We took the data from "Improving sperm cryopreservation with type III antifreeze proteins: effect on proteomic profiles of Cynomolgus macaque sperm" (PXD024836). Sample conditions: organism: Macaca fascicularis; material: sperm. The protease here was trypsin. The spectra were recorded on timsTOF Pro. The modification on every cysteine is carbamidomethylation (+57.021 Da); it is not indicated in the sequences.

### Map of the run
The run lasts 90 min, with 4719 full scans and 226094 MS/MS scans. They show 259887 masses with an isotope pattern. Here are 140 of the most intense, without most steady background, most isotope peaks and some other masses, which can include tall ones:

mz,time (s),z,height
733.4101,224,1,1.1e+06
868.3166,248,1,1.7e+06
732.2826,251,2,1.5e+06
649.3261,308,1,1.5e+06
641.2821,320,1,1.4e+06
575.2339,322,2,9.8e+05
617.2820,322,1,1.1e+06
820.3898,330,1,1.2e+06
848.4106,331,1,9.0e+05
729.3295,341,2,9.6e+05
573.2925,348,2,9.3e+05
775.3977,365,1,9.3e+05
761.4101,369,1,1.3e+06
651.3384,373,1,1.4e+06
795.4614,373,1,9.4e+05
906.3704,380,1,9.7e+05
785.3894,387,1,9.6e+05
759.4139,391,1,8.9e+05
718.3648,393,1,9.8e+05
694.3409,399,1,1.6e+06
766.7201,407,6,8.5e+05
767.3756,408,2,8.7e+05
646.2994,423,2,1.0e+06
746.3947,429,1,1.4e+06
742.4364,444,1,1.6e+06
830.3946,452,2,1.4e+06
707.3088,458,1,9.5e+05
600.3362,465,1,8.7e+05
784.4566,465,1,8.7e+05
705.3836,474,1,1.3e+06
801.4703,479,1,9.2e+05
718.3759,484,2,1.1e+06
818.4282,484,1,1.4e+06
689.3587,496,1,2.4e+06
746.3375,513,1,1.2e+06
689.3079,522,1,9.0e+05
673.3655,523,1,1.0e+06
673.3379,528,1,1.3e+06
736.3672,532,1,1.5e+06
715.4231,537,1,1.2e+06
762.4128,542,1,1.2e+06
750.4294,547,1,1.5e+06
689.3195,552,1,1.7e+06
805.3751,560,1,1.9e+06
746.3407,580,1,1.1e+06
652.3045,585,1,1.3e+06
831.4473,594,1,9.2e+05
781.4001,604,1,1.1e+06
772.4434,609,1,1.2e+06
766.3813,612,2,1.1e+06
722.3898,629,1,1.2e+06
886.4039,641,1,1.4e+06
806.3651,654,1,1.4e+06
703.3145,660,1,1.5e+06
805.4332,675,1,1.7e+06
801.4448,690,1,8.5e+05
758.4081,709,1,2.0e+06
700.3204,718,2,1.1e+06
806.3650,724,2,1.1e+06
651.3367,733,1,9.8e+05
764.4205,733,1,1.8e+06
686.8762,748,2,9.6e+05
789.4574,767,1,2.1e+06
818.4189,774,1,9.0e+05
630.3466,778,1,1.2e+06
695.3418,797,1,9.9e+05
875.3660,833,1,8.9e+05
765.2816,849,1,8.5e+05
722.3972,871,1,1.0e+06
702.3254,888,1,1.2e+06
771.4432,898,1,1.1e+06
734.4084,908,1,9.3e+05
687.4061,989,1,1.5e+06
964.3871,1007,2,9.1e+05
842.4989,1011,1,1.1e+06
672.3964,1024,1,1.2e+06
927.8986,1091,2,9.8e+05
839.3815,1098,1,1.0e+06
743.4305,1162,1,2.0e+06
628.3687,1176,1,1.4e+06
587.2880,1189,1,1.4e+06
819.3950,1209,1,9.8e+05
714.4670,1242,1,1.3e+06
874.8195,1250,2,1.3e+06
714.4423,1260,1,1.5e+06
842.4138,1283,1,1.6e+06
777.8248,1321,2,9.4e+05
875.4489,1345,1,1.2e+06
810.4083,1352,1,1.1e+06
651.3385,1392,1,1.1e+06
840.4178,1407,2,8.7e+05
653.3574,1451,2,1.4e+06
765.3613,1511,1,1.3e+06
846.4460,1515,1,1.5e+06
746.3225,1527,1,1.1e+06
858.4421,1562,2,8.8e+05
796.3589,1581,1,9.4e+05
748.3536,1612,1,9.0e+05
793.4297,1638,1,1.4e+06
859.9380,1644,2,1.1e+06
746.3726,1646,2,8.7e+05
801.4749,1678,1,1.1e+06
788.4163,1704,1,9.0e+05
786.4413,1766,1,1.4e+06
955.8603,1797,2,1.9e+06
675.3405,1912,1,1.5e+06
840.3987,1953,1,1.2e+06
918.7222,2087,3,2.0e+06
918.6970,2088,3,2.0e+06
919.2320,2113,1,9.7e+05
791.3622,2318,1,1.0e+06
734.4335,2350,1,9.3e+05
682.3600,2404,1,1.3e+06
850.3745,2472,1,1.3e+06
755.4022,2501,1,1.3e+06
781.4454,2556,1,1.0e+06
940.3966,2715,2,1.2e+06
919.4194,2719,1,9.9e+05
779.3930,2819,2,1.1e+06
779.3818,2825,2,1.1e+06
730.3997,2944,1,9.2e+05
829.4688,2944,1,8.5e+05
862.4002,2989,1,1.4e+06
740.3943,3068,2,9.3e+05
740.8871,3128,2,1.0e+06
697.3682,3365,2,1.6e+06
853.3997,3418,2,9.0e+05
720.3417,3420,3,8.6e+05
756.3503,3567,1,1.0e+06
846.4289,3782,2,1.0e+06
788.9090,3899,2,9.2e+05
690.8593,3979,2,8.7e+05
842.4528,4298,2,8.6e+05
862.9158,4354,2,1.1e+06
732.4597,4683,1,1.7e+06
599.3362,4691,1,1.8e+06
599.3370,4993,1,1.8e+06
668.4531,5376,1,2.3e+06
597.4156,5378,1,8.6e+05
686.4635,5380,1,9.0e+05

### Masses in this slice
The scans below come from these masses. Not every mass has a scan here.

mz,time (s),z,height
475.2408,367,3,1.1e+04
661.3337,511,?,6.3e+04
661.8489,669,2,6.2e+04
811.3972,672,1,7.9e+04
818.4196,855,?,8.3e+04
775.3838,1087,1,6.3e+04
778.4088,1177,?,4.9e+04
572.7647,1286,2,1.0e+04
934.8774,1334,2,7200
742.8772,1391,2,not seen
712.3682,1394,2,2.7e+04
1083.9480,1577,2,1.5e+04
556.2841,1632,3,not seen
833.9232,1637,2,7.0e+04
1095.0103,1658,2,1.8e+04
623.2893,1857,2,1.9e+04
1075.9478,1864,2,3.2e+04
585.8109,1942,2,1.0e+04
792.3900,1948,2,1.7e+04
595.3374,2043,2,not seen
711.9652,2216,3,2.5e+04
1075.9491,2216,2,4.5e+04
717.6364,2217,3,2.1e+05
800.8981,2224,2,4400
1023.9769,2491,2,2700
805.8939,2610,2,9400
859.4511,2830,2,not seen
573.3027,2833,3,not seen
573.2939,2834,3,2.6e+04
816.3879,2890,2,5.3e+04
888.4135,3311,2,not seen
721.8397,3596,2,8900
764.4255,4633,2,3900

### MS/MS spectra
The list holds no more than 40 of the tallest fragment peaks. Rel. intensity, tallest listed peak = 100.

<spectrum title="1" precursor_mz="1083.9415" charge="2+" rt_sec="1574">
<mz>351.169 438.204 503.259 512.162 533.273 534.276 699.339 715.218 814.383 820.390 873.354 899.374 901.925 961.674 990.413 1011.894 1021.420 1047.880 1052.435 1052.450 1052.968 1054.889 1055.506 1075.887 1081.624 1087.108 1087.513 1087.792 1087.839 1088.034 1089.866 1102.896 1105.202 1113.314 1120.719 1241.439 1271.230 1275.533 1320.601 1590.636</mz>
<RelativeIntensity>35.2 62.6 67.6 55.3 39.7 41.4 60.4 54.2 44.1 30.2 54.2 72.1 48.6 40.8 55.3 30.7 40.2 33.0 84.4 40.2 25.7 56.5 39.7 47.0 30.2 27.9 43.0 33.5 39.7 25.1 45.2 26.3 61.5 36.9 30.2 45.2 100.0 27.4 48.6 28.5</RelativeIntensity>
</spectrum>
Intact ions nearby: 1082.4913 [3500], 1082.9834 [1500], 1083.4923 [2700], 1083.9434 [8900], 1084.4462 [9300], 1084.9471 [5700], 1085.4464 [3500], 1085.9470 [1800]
ID: GEEQCQDHQELDFISGM(+15.99)K
Confidence: 90%
Also possible: -
Peak identities: 351.169 y_3 | 438.204 y_4 | 1055.506 y_9 | 1320.601 y_11 | 1241.439 b_10 | 533.273 y_5-H2O

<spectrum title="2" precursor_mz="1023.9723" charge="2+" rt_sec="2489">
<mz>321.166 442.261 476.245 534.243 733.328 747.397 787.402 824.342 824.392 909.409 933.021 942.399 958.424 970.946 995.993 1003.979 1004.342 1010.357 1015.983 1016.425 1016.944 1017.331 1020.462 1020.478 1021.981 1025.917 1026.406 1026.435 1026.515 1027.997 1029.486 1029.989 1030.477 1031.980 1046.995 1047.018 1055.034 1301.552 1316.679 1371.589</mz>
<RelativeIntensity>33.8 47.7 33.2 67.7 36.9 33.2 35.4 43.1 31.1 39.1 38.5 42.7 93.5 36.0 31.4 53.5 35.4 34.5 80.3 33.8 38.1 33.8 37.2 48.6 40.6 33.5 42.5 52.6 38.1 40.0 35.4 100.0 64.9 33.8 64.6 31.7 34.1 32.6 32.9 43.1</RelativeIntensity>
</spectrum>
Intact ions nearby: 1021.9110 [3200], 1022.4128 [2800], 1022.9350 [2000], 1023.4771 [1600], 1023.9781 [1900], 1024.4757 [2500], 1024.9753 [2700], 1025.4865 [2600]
ID: IQTVSFAGGPMPQNSPMER
Confidence: 90%
Also possible: -
Peak identities: 733.328 y_6 | 958.424 y_8 | 1371.589 y_13 | 442.261 b_4 | 747.397 b_7 | 787.402 b_8-NH3

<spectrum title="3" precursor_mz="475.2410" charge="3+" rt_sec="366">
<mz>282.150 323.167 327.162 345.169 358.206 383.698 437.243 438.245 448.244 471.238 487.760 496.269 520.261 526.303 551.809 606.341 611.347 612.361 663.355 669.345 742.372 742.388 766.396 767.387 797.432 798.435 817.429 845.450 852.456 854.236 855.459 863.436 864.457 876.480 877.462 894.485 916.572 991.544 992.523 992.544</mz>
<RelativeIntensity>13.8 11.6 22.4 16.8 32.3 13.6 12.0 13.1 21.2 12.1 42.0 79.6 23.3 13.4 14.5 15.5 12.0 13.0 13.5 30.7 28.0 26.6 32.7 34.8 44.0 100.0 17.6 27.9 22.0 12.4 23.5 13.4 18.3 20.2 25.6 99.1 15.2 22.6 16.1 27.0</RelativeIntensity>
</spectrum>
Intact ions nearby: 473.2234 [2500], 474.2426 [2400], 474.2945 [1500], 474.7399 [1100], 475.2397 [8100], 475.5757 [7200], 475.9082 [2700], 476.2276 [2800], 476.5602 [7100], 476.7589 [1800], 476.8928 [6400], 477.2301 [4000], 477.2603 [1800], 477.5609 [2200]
ID: GCSKPPWRPPGGK
Confidence: 90%
Also possible: -
Peak identities: 358.206 y_4 | 611.347 y_6 | 797.432 y_7 | 894.485 y_8 | 991.544 y_9 | 496.269 y_9^2 | 877.462 y_8-NH3 | 487.760 y_9-NH3^2 | 551.809 y_10-NH3^2 | 992.544 y_9 isotope

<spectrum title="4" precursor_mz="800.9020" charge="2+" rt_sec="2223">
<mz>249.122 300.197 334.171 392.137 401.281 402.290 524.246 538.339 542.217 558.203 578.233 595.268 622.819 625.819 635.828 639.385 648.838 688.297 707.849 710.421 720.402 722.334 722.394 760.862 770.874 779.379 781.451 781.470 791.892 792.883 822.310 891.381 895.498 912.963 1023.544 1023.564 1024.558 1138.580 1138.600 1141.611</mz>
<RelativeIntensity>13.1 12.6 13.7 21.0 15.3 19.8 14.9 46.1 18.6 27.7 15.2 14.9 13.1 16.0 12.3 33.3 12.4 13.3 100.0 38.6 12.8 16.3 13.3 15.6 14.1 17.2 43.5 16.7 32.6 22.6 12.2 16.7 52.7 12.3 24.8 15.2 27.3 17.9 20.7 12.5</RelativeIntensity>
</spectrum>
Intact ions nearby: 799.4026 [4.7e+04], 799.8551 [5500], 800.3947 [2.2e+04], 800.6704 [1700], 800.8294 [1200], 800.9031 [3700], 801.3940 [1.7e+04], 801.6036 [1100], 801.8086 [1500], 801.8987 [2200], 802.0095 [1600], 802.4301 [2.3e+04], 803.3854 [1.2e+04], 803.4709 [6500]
ID: SVFEDQNAATHLIR
Confidence: 99%
Also possible: -
Peak identities: 401.281 y_3 | 538.339 y_4 | 639.385 y_5 | 710.421 y_6 | 781.451 y_7 | 895.498 y_8 | 1023.564 y_9 | 1138.580 y_10 | 707.849 y_12^2 | 334.171 b_3 | 578.233 b_5 | 891.381 b_8 | 791.892 prec-H2O^2 | 392.137 int FED

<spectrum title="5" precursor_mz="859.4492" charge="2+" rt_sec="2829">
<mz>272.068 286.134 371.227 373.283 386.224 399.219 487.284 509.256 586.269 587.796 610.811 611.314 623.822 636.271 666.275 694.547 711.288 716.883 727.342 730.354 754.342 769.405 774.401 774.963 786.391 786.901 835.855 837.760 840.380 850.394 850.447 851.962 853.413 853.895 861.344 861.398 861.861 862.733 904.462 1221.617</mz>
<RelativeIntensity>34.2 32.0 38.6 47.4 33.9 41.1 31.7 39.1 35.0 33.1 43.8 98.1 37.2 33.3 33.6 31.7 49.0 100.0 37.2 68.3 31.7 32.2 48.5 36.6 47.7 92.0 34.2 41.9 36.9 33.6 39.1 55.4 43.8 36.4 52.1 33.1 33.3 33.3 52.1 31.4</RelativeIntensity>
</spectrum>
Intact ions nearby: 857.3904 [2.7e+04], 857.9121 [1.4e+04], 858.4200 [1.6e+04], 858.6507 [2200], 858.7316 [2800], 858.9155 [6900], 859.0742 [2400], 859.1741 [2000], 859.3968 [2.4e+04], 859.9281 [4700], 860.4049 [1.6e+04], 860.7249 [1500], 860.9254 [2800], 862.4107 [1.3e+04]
ID: GIDLVHDTVEHELIK
Confidence: 40%
Also possible: anything else [60%]
Peak identities: 373.283 y_3 | 610.811 y_10^2 | 716.883 y_12^2 | 774.401 y_13^2 | 286.134 b_3 | 399.219 b_4 | 786.391 b_14^2 | 371.227 a_4 | 850.447 prec-H2O^2

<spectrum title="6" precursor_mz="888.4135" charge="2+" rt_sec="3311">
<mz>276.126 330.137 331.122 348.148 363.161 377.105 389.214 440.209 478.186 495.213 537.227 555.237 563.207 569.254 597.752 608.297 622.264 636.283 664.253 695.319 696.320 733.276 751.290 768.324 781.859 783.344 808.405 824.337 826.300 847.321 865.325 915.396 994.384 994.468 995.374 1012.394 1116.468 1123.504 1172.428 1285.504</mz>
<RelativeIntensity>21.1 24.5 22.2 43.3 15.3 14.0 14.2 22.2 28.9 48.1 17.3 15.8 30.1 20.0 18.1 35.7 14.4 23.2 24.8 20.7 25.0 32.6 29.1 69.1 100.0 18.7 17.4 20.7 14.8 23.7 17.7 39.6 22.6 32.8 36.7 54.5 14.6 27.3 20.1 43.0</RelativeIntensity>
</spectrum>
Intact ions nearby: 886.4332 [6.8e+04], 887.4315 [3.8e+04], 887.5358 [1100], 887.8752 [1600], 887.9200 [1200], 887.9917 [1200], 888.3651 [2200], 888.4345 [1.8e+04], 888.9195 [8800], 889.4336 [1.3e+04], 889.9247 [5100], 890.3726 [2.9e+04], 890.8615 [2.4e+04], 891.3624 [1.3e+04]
ID: VNPDQVEADIGNYWR
Confidence: 90%
Also possible: -
Peak identities: 695.319 y_5 | 808.405 y_6 | 994.468 y_8 | 1123.504 y_9 | 781.859 y_13^2 | 537.227 b_5-NH3

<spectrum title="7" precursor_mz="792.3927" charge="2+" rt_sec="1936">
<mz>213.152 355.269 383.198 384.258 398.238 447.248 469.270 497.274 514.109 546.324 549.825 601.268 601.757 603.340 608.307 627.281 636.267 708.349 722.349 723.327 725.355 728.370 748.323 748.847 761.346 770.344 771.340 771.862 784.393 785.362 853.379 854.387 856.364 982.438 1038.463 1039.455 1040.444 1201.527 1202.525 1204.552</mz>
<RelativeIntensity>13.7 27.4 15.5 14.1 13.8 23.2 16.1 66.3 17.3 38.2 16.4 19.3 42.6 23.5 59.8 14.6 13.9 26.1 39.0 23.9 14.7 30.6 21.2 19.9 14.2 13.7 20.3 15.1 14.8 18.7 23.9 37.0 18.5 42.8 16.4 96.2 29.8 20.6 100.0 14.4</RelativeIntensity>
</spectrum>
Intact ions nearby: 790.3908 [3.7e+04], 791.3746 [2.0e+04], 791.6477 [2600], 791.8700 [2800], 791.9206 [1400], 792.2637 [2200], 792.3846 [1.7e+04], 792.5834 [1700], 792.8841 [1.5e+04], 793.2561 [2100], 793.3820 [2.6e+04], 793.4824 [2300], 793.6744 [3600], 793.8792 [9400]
ID: VALVYGQMNE(-18.01)PPGAR
Confidence: 40%
Also possible: anything else [60%]
Peak identities: 497.274 y_5 | 608.307 y_6 | 722.349 y_7 | 853.379 y_8 | 1038.463 y_10 | 1201.527 y_11 | 601.268 y_11^2 | 546.324 b_5 | 603.340 b_6 | 383.198 y_4-NH3

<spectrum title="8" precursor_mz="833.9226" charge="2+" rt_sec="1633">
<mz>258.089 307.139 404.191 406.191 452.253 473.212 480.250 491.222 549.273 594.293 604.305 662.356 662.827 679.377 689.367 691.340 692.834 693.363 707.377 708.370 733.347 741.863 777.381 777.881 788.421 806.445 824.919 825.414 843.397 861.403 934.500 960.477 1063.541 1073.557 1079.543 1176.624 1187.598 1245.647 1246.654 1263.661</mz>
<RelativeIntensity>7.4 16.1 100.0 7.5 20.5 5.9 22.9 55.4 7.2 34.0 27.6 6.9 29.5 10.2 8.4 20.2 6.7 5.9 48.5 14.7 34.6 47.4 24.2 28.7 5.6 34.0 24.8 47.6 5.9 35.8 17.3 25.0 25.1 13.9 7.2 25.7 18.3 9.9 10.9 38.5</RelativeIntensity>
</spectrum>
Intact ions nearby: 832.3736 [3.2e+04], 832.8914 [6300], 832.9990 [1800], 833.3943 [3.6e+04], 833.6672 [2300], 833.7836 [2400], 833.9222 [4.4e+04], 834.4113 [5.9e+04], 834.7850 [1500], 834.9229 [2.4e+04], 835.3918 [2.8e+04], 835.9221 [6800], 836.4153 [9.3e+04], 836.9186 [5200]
ID: IATGHNIVQELSPCK
Confidence: 99%
Also possible: -
Peak identities: 307.139 y_2 | 404.191 y_3 | 491.222 y_4 | 604.305 y_5 | 733.347 y_6 | 861.403 y_7 | 960.477 y_8 | 1073.557 y_9 | 1187.598 y_10 | 662.827 y_11^2 | 691.340 y_12^2 | 741.863 y_13^2 | 777.381 y_14^2 | 480.250 b_5 | 594.293 b_6 | 707.377 b_7 | 806.445 b_8 | 934.500 b_9 | 1063.541 b_10 | 1176.624 b_11 | 1263.661 b_12 | 473.212 y_4-H2O | 843.397 y_7-H2O | 689.367 b_7-H2O | 1245.647 b_12-H2O | 679.377 a_7 | 824.919 prec-H2O^2 | 825.414 prec-NH3^2 | 258.089 int PC | 777.881 y_14^2 isotope | 1246.654 b_12-H2O isotope

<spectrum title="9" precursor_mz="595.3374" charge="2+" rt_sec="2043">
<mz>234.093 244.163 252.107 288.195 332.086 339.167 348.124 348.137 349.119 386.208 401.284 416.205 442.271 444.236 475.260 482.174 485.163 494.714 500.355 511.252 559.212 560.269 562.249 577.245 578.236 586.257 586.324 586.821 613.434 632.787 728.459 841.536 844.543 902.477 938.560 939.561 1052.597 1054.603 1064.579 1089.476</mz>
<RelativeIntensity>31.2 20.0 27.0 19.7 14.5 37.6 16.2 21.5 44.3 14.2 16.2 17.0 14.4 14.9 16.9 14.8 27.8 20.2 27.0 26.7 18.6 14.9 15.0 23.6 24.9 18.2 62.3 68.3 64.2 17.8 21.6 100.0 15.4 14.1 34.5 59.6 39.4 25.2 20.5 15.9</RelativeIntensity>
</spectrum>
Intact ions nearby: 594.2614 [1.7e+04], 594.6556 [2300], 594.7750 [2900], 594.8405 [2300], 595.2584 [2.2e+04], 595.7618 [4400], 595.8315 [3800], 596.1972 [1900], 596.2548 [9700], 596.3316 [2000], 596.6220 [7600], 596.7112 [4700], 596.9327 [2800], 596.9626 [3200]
ID: HNN(-17.03)LDLVIIR
Confidence: 90%
Also possible: -
Peak identities: 288.195 y_2 | 401.284 y_3 | 500.355 y_4 | 613.434 y_5 | 728.459 y_6 | 841.536 y_7 | 938.560 y_8 | 1052.597 y_9 | 252.107 b_2 | 349.119 b_3 | 902.477 b_8 | 234.093 b_2-H2O | 559.212 b_5-H2O | 586.324 prec-H2O^2 | 586.821 prec-NH3^2

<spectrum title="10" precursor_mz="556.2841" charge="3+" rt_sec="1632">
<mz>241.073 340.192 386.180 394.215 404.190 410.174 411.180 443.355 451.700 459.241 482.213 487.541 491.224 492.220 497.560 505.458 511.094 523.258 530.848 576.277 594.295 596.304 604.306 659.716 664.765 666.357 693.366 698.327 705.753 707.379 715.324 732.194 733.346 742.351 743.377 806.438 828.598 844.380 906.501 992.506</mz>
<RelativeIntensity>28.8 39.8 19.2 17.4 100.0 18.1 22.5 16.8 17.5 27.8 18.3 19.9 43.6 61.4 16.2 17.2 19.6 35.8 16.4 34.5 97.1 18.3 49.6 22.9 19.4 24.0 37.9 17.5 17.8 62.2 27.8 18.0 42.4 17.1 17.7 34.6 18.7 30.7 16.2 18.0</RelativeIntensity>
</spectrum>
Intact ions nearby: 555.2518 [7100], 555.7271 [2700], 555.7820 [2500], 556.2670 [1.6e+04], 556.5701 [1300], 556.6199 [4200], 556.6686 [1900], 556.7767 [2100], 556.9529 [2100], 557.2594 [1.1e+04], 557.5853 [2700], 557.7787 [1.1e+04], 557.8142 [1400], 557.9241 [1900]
The same neutral mass as scan 8, in a different charge state and at about the same time. Shared peaks include that scan's b_6, b_7, b_8, y_3, y_4, y_5 and y_6.
ID: IATGHNIVQELSPCK
Confidence: 99%
Also possible: -
Peak identities: 404.190 y_3 | 491.224 y_4 | 604.306 y_5 | 733.346 y_6 | 594.295 b_6 | 707.379 b_7 | 806.438 b_8 | 386.180 y_3-H2O | 844.380 y_7-NH3 | 576.277 b_6-H2O | 459.241 b_9-NH3^2 | 410.174 int TGHN

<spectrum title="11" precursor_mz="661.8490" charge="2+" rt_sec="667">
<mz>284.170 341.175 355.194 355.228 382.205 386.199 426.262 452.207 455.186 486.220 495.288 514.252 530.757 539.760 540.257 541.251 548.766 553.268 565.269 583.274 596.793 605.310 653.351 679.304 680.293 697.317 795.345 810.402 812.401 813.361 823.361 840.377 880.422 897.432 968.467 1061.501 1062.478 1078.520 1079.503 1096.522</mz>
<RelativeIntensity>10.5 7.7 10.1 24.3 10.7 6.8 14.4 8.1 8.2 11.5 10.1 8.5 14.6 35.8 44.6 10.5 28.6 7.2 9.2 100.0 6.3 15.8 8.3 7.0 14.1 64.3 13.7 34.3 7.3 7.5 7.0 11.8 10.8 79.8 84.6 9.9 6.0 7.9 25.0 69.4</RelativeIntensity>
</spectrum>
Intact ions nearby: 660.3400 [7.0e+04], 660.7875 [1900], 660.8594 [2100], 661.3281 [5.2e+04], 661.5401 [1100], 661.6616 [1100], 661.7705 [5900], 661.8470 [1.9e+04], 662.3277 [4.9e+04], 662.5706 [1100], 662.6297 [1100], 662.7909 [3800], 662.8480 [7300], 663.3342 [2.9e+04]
ID: IIQASLNPSDHK
Confidence: 99%
Also possible: -
Peak identities: 284.170 y_2 | 486.220 y_4 | 583.274 y_5 | 697.317 y_6 | 810.402 y_7 | 897.432 y_8 | 968.467 y_9 | 1096.522 y_10 | 548.766 y_10^2 | 605.310 y_11^2 | 355.228 b_3 | 426.262 b_4 | 565.269 y_5-H2O | 679.304 y_6-H2O | 680.293 y_6-NH3 | 1078.520 y_10-H2O | 1079.503 y_10-NH3 | 539.760 y_10-H2O^2 | 540.257 y_10-NH3^2 | 596.793 y_11-NH3^2 | 495.288 b_5-H2O | 386.199 int ASLN

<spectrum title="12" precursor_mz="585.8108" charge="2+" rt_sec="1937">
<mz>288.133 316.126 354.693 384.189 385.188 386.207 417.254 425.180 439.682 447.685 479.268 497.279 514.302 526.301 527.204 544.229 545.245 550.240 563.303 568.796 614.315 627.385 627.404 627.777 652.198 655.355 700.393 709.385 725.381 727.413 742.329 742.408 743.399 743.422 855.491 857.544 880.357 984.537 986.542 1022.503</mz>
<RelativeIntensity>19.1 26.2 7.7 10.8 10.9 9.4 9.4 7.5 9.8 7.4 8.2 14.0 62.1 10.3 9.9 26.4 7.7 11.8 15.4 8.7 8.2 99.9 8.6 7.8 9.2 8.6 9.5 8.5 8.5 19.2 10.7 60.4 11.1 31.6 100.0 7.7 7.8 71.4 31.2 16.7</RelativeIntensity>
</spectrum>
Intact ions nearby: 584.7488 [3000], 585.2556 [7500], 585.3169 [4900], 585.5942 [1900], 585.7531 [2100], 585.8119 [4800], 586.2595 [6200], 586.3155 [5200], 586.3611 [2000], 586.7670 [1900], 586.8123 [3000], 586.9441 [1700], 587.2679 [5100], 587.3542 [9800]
ID: WELDLPNRK
Confidence: 99%
Also possible: -
Peak identities: 417.254 y_3 | 514.302 y_4 | 627.385 y_5 | 742.408 y_6 | 855.491 y_7 | 984.537 y_8 | 316.126 b_2 | 544.229 b_4 | 497.279 y_4-NH3 | 725.381 y_6-NH3 | 288.133 a_2

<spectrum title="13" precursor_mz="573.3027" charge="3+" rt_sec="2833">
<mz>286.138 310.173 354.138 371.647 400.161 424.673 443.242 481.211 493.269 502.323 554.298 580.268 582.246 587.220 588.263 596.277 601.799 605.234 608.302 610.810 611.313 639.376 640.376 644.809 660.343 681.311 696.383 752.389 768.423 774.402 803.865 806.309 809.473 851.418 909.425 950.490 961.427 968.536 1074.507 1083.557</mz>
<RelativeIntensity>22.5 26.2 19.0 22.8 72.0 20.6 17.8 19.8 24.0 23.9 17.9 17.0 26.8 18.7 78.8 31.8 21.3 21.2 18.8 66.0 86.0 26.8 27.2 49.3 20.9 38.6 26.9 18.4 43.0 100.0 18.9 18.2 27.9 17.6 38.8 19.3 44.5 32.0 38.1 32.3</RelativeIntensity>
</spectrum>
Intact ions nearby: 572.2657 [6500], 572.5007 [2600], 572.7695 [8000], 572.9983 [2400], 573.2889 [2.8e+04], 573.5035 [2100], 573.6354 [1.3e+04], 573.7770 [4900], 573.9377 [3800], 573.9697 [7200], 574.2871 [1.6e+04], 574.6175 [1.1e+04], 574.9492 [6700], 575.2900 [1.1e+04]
ID: GIDLVHDTVEHELIK
Confidence: 99%
Also possible: -
Peak identities: 502.323 y_4 | 639.376 y_5 | 768.423 y_6 | 968.536 y_8 | 1083.557 y_9 | 610.810 y_10^2 | 660.343 y_11^2 | 774.402 y_13^2 | 554.298 y_14^3 | 286.138 b_3 | 851.418 b_8 | 950.490 b_9 | 601.799 y_10-H2O^2 | 354.138 int HDT | 611.313 y_10^2 isotope

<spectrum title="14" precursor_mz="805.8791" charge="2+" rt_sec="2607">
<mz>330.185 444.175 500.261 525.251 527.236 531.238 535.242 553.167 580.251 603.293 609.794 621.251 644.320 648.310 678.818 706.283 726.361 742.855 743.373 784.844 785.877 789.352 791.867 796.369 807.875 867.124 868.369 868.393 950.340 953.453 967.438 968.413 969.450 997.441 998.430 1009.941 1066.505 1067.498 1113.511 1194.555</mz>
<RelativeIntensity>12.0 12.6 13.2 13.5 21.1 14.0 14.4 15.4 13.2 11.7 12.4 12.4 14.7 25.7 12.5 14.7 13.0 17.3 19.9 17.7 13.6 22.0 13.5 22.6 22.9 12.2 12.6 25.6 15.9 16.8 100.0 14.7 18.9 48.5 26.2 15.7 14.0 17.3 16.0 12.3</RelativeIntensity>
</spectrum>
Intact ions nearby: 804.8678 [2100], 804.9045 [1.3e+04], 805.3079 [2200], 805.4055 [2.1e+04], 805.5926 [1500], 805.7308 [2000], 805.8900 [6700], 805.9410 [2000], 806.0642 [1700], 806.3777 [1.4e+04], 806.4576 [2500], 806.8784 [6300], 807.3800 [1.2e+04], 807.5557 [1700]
ID: LDSTQVGDFLGDSTR
Confidence: 90%
Also possible: -
Peak identities: 535.242 y_5 | 967.438 y_9 | 1066.505 y_10 | 1194.555 y_11 | 648.310 y_12^2 | 644.320 b_6 | 527.236 b_5-H2O

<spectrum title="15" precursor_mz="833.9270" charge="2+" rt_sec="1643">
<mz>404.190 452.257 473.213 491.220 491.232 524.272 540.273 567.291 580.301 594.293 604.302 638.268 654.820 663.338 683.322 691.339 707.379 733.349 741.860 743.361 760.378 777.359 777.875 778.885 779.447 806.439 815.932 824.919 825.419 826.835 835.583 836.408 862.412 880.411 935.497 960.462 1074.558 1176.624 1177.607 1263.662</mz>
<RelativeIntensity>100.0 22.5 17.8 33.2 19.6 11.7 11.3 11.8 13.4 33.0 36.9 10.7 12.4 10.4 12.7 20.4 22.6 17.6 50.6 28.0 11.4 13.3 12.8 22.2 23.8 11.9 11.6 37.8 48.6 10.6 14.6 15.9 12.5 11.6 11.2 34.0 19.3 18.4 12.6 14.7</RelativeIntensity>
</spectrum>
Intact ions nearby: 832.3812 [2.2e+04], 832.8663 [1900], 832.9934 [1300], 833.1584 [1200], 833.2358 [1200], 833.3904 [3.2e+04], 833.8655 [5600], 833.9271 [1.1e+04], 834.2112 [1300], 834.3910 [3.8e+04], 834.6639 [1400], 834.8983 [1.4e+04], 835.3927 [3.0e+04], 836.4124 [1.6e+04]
Same precursor as scan 8 and at about the same time. Shared peaks include that scan's b_12, y_3, y_4, y_5, y_6, y_8, y_12^2 and y_13^2.
ID: IATGHNIVQELSPCK
Confidence: 99%
Also possible: -
Peak identities: 404.190 y_3 | 491.232 y_4 | 604.302 y_5 | 733.349 y_6 | 960.462 y_8 | 691.339 y_12^2 | 741.860 y_13^2 | 594.293 b_6 | 707.379 b_7 | 806.439 b_8 | 1176.624 b_11 | 1263.662 b_12 | 473.213 y_4-H2O | 580.301 b_11-NH3^2 | 824.919 prec-H2O^2 | 825.419 prec-NH3^2

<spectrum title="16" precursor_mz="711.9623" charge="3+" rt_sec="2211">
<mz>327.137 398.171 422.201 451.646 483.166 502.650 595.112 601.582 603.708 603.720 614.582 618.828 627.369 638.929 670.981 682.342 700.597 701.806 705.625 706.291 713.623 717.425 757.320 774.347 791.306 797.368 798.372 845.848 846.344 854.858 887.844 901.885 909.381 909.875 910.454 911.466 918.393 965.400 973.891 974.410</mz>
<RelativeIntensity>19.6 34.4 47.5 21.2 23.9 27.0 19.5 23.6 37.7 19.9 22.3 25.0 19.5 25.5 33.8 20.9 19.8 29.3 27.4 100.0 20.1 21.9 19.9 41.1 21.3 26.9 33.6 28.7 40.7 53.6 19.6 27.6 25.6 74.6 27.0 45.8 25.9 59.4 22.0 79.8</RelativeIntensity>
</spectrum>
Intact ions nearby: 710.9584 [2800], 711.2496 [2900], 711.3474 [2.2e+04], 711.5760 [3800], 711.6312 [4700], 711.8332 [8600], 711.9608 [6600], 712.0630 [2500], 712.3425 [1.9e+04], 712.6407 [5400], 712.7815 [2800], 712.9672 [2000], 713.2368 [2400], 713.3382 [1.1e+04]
ID: no confident match

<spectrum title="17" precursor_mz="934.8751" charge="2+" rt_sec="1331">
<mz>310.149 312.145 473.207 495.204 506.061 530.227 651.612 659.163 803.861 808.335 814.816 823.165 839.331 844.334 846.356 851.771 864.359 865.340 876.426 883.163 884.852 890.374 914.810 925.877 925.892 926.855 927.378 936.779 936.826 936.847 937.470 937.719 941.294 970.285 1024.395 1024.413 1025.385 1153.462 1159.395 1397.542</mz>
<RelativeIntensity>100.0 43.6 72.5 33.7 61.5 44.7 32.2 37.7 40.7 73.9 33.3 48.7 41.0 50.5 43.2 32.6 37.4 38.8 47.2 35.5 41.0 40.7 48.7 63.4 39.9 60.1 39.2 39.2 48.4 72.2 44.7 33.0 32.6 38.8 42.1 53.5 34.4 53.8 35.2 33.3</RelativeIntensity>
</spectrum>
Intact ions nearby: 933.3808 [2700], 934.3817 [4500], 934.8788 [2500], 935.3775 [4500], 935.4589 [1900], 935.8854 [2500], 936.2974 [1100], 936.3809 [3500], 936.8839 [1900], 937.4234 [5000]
ID: THAYGWESEAAMECAR
Confidence: 90%
Also possible: -
Peak identities: 808.335 y_7 | 1024.413 y_9 | 1153.462 y_10 | 310.149 b_3 | 473.207 b_4 | 530.227 b_5 | 925.877 prec-H2O^2

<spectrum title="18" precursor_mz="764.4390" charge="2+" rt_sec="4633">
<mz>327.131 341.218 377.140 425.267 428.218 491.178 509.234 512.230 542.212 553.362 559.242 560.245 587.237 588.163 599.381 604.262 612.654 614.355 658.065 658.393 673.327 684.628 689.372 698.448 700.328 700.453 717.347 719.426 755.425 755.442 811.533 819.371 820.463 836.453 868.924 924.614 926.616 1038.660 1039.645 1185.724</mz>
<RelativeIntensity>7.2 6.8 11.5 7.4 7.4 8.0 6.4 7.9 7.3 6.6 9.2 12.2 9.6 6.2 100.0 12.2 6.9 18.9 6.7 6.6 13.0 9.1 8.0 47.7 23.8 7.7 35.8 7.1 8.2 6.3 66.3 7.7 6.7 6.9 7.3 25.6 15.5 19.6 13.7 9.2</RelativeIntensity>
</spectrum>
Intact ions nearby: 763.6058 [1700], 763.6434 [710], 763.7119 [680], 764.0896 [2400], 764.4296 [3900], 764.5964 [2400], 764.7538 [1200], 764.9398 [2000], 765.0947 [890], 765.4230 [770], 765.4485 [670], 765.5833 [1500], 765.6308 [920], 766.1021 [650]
ID: INDFNLIVPILTR
Confidence: 98%
Also possible: -
Peak identities: 599.381 y_5 | 698.448 y_6 | 811.533 y_7 | 924.614 y_8 | 1038.660 y_9 | 1185.724 y_10 | 604.262 b_5 | 717.347 b_6 | 341.218 y_6-NH3^2 | 587.237 b_5-NH3 | 700.328 b_6-NH3 | 755.442 prec-H2O^2 | 377.140 int NDF

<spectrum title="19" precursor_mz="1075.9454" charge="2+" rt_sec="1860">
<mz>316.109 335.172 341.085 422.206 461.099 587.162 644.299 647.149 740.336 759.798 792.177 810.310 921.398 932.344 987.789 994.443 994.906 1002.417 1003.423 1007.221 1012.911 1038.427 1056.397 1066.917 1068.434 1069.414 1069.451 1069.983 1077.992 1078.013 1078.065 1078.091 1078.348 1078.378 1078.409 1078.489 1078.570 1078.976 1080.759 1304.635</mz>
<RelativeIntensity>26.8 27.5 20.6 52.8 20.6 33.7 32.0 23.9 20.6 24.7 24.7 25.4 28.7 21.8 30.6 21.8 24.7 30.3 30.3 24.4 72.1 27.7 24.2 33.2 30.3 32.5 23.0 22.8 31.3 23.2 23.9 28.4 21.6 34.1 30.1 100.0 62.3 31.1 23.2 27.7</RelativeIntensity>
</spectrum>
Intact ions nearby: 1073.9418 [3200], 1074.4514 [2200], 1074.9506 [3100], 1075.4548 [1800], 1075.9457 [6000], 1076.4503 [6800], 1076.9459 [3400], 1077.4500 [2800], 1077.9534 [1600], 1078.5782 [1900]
Relative to scan 1, this peptide measures about 15.99 Da lighter. Shifted by that mass: scan 1's y_3 to 335.172, y_4 to 422.206, y_11 to 1304.635.
ID: GEEQCQDHQELDFISGMK
Confidence: 60%
Also possible: anything else [40%]
Peak identities: 335.172 y_3 | 422.206 y_4 | 1304.635 y_11 | 316.109 b_3 | 644.299 y_11-NH3^2 | 1038.427 y_17-H2O^2

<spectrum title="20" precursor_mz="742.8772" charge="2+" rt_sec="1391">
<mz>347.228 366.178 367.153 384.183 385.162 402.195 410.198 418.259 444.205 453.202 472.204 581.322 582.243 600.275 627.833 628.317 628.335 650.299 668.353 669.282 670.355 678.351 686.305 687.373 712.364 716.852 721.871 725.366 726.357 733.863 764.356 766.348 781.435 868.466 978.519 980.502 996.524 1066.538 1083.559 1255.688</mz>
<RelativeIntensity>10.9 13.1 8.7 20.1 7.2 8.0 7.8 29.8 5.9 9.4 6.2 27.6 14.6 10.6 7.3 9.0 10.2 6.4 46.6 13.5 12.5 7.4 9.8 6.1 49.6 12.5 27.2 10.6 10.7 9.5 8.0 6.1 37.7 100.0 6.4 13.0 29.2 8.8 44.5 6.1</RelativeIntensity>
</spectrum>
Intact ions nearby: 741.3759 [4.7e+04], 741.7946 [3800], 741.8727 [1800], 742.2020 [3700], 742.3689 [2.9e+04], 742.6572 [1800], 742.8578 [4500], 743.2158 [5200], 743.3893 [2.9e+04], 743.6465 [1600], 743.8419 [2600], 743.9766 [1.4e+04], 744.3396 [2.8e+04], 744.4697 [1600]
ID: ETK(+43.01)SQSLSYASLK
Confidence: 90%
Also possible: -
Peak identities: 347.228 y_3 | 418.259 y_4 | 581.322 y_5 | 668.353 y_6 | 781.435 y_7 | 868.466 y_8 | 996.524 y_9 | 1083.559 y_10 | 627.833 y_11^2 | 678.351 y_12^2 | 402.195 b_3 | 978.519 y_9-H2O | 1066.538 y_10-NH3 | 384.183 b_3-H2O | 385.162 b_3-NH3 | 472.204 b_4-NH3 | 686.305 b_6-H2O | 444.205 b_8-NH3^2 | 733.863 prec-H2O^2 | 628.335 y_11^2 isotope

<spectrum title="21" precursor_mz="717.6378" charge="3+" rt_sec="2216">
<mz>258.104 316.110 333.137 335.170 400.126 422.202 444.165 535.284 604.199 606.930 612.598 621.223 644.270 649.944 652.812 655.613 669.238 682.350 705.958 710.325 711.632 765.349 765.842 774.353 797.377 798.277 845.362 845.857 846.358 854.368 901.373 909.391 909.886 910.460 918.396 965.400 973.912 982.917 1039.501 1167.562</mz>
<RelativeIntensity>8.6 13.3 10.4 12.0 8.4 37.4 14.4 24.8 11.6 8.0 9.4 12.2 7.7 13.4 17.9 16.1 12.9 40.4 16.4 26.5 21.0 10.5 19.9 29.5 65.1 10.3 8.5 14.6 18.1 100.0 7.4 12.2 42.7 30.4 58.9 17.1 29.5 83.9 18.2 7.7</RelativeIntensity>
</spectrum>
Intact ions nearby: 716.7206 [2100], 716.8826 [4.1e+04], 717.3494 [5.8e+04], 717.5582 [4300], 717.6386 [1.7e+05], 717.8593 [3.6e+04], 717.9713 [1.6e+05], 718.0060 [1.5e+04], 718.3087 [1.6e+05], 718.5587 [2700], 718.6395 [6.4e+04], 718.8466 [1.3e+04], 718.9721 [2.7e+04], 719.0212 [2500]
ID: GEEQCQDHQELDFISGMK
Confidence: 99%
Also possible: -
Peak identities: 335.170 y_3 | 422.202 y_4 | 535.284 y_5 | 682.350 y_6 | 797.377 y_7 | 910.460 y_8 | 1039.501 y_9 | 1167.562 y_10 | 652.812 y_11^2 | 710.325 y_12^2 | 774.353 y_13^2 | 854.368 y_14^2 | 918.396 y_15^2 | 612.598 y_15^3 | 982.917 y_16^2 | 655.613 y_16^3 | 316.110 b_3 | 444.165 b_4 | 604.199 b_5 | 621.223 b_10^2 | 765.349 y_13-H2O^2 | 765.842 y_13-NH3^2 | 845.362 y_14-H2O^2 | 845.857 y_14-NH3^2 | 909.391 y_15-H2O^2 | 909.886 y_15-NH3^2 | 973.912 y_16-H2O^2 | 711.632 prec-H2O^3 | 258.104 int EQ | 846.358 y_14-NH3^2 isotope

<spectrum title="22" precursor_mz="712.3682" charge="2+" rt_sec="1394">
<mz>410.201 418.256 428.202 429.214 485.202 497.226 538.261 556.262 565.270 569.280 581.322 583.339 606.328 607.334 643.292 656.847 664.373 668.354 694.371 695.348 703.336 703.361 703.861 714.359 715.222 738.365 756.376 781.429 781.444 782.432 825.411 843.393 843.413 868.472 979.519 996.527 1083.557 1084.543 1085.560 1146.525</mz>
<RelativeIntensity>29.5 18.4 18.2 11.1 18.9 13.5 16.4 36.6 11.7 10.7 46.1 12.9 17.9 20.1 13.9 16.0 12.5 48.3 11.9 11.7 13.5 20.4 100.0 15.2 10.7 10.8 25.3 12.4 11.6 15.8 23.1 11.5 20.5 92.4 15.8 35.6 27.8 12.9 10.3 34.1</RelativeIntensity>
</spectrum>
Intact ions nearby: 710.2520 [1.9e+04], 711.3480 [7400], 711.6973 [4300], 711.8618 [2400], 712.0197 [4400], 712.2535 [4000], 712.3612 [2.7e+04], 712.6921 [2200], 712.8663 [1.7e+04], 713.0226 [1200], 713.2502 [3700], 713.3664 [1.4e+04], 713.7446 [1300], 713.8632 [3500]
Relative to scan 20, the neutral mass is about 61.02 Da lighter. Recurring here: that scan's y_4, y_5, y_6, y_7, y_8, y_9 and y_10.
ID: (-18.01)-ETKSQSLSYASLK
Confidence: 90%
Also possible: -
Peak identities: 418.256 y_4 | 581.322 y_5 | 668.354 y_6 | 781.444 y_7 | 868.472 y_8 | 996.527 y_9 | 1083.557 y_10 | 606.328 y_11^2 | 656.847 y_12^2 | 428.202 b_4 | 556.262 b_5 | 643.292 b_6 | 756.376 b_7 | 843.413 b_8 | 979.519 y_9-NH3 | 410.201 b_4-H2O | 538.261 b_5-H2O | 738.365 b_7-H2O | 825.411 b_8-H2O | 1146.525 b_11-H2O | 703.361 prec-H2O^2 | 703.861 prec-NH3^2

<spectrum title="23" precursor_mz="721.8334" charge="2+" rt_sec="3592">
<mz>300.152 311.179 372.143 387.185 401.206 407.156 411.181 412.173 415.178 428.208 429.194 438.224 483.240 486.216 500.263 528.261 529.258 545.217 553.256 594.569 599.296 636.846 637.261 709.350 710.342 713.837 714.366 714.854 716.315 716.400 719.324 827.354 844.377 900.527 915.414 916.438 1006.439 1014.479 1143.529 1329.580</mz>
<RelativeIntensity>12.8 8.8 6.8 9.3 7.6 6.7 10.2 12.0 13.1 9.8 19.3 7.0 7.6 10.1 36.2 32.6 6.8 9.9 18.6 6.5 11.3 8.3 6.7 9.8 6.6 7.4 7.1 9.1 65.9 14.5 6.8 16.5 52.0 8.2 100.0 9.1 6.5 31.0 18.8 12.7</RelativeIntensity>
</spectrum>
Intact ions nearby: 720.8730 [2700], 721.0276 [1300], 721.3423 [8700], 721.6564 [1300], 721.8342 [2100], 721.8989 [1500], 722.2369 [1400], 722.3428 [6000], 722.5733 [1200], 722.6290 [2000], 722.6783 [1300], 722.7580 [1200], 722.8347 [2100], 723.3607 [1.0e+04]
ID: LGEEVAQYDGAYK
Confidence: 99%
Also possible: -
Peak identities: 438.224 y_4 | 553.256 y_5 | 716.315 y_6 | 844.377 y_7 | 915.414 y_8 | 1014.479 y_9 | 1143.529 y_10 | 1329.580 y_12 | 300.152 b_3 | 429.194 b_4 | 528.261 b_5 | 599.296 b_6 | 827.354 y_7-NH3 | 411.181 b_4-H2O | 709.350 b_7-H2O | 500.263 a_5 | 415.178 int GEEV | 428.208 int EVAQ

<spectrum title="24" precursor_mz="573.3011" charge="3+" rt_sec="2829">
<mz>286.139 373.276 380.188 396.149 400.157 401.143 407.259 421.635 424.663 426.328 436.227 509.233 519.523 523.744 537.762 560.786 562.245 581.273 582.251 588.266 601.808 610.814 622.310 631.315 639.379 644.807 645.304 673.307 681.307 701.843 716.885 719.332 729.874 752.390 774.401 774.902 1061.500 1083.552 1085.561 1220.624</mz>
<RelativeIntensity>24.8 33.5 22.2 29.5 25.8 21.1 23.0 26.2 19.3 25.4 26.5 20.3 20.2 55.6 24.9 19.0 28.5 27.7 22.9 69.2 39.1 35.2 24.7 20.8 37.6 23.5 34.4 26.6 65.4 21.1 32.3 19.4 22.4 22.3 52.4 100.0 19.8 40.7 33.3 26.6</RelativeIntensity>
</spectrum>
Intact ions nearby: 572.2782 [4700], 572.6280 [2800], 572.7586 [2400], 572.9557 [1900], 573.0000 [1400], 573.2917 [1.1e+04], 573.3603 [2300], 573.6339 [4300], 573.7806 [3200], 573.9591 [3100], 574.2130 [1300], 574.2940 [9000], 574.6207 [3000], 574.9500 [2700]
Same precursor as scan 13 and at about the same time. Shared peaks include that scan's b_3, y_5, y_9, y_10^2 and y_13^2.
ID: GIDLVHDTVEHELIK
Confidence: 99%
Also possible: -
Peak identities: 373.276 y_3 | 639.379 y_5 | 1083.552 y_9 | 1220.624 y_10 | 610.814 y_10^2 | 716.885 y_12^2 | 774.401 y_13^2 | 286.139 b_3 | 673.307 b_12^2 | 729.874 b_13^2 | 601.808 y_10-H2O^2 | 1061.500 b_10-H2O | 380.188 int HEL | 396.149 int EHE | 509.233 int EHEL

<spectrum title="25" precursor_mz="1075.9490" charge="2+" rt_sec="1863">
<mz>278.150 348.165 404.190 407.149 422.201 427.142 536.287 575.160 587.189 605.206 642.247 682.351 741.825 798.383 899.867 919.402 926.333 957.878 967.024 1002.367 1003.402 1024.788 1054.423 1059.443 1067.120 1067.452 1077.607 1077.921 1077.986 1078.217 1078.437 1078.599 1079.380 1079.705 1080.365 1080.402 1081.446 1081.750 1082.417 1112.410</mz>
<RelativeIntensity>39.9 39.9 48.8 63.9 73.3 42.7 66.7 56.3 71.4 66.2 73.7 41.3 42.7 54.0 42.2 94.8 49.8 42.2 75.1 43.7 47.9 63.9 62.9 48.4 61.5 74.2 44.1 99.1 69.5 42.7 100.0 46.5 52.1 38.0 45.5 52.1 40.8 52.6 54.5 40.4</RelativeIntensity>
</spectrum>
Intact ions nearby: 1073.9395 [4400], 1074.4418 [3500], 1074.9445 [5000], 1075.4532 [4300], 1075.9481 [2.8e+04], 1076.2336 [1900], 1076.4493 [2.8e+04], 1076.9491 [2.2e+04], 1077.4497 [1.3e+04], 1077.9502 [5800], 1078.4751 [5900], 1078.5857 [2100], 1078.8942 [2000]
ID: GEEQCQDHQELDFISGMK
Confidence: 60%
Also possible: anything else [40%]
Peak identities: 278.150 y_2 | 422.201 y_4 | 682.351 y_6 | 1112.410 b_9 | 404.190 y_4-H2O | 427.142 b_4-NH3 | 899.867 b_15-H2O^2 | 1067.452 prec-NH3^2

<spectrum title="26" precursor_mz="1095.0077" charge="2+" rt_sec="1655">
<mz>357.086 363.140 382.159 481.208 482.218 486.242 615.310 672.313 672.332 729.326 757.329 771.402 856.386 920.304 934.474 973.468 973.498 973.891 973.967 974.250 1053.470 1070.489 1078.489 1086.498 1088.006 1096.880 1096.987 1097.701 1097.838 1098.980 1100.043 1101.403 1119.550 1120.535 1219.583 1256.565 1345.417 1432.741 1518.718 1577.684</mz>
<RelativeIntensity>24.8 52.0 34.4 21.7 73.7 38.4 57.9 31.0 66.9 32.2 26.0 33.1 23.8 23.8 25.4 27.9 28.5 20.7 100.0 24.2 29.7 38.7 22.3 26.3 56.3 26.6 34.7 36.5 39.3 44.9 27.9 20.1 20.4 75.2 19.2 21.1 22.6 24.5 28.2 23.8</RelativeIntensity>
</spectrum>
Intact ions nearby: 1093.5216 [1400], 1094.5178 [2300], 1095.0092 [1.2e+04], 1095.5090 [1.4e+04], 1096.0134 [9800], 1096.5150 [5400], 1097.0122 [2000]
ID: NEHVNYVDVGGAYVGPTQNR
Confidence: 90%
Also possible: -
Peak identities: 615.310 y_5 | 672.332 y_6 | 771.402 y_7 | 934.474 y_8 | 1119.550 y_11 | 1432.741 y_14 | 973.468 y_18^2 | 757.329 b_6 | 856.386 b_7 | 1070.489 b_9 | 363.140 b_3-H2O | 1053.470 b_9-NH3 | 729.326 a_6 | 1086.498 prec-NH3^2

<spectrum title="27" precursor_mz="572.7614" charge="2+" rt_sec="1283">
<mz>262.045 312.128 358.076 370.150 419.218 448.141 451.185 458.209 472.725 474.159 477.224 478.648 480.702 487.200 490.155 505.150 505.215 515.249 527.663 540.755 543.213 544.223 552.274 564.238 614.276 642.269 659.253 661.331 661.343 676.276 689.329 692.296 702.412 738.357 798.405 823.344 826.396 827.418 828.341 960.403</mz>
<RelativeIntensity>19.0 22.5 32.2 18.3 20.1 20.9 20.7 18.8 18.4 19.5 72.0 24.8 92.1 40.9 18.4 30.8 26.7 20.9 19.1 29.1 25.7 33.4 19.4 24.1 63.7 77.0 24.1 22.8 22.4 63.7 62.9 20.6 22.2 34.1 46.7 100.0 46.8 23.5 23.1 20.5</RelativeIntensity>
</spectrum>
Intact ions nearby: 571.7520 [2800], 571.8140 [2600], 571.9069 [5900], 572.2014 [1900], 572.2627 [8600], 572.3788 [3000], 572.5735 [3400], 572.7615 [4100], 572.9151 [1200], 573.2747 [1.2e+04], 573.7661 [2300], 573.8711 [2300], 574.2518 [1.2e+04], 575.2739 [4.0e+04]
ID: IAHFGYHWN
Confidence: 99%
Also possible: -
Peak identities: 676.276 y_5 | 823.344 y_6 | 960.403 y_7 | 480.702 y_7^2 | 689.329 b_6 | 826.396 b_7 | 659.253 y_5-NH3 | 661.343 a_6 | 487.200 int YHW | 505.215 int HFGY | 544.223 int GYHW

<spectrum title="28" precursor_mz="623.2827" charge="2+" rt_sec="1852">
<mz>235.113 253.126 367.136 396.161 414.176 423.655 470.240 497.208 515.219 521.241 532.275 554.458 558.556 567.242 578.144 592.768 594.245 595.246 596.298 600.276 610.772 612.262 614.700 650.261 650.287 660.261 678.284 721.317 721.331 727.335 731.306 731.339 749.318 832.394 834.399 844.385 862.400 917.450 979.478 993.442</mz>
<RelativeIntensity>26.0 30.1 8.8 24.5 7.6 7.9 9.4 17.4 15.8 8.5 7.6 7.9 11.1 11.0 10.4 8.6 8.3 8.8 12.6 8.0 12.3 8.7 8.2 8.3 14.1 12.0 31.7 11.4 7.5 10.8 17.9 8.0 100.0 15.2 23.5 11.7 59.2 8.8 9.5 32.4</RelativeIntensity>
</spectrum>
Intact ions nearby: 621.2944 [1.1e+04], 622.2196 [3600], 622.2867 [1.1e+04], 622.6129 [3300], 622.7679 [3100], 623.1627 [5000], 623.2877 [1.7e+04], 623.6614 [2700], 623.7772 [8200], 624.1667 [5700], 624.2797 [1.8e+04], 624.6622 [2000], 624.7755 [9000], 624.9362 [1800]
ID: HEFTYALMPH
Confidence: 99%
Also possible: -
Peak identities: 253.126 y_2 | 731.339 y_6 | 832.394 y_7 | 414.176 b_3 | 515.219 b_4 | 678.284 b_5 | 749.318 b_6 | 862.400 b_7 | 993.442 b_8 | 396.161 b_3-H2O | 497.208 b_4-H2O | 731.306 b_6-H2O | 844.385 b_7-H2O | 650.287 a_5

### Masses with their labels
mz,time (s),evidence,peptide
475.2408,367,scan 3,GCSKPPWRPPGGK
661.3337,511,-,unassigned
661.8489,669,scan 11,IIQASLNPSDHK
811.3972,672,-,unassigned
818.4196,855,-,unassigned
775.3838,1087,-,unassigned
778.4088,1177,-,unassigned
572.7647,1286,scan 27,IAHFGYHWN
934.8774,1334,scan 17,THAYGWESEAAMECAR
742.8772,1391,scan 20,ETK(+43.01)SQSLSYASLK
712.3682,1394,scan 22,(-18.01)-ETKSQSLSYASLK
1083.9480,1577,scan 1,GEEQCQDHQELDFISGM(+15.99)K
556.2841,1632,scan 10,IATGHNIVQELSPCK
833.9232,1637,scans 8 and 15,IATGHNIVQELSPCK
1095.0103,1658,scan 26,NEHVNYVDVGGAYVGPTQNR
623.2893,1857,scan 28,HEFTYALMPH
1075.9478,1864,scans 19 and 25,GEEQCQDHQELDFISGMK (uncertain)
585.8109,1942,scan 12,WELDLPNRK
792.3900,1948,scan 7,VALVYGQMNE(-18.01)PPGAR (only a guess)
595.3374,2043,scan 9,HNN(-17.03)LDLVIIR
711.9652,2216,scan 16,unassigned
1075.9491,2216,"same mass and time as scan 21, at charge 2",GEEQCQDHQELDFISGMK
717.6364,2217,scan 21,GEEQCQDHQELDFISGMK
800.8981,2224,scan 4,SVFEDQNAATHLIR
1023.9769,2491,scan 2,IQTVSFAGGPMPQNSPMER
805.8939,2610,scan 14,LDSTQVGDFLGDSTR
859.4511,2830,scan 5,GIDLVHDTVEHELIK (only a guess)
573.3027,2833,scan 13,GIDLVHDTVEHELIK
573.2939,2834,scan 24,GIDLVHDTVEHELIK
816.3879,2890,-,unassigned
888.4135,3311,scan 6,VNPDQVEADIGNYWR
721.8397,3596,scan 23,LGEEVAQYDGAYK
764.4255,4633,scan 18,INDFNLIVPILTR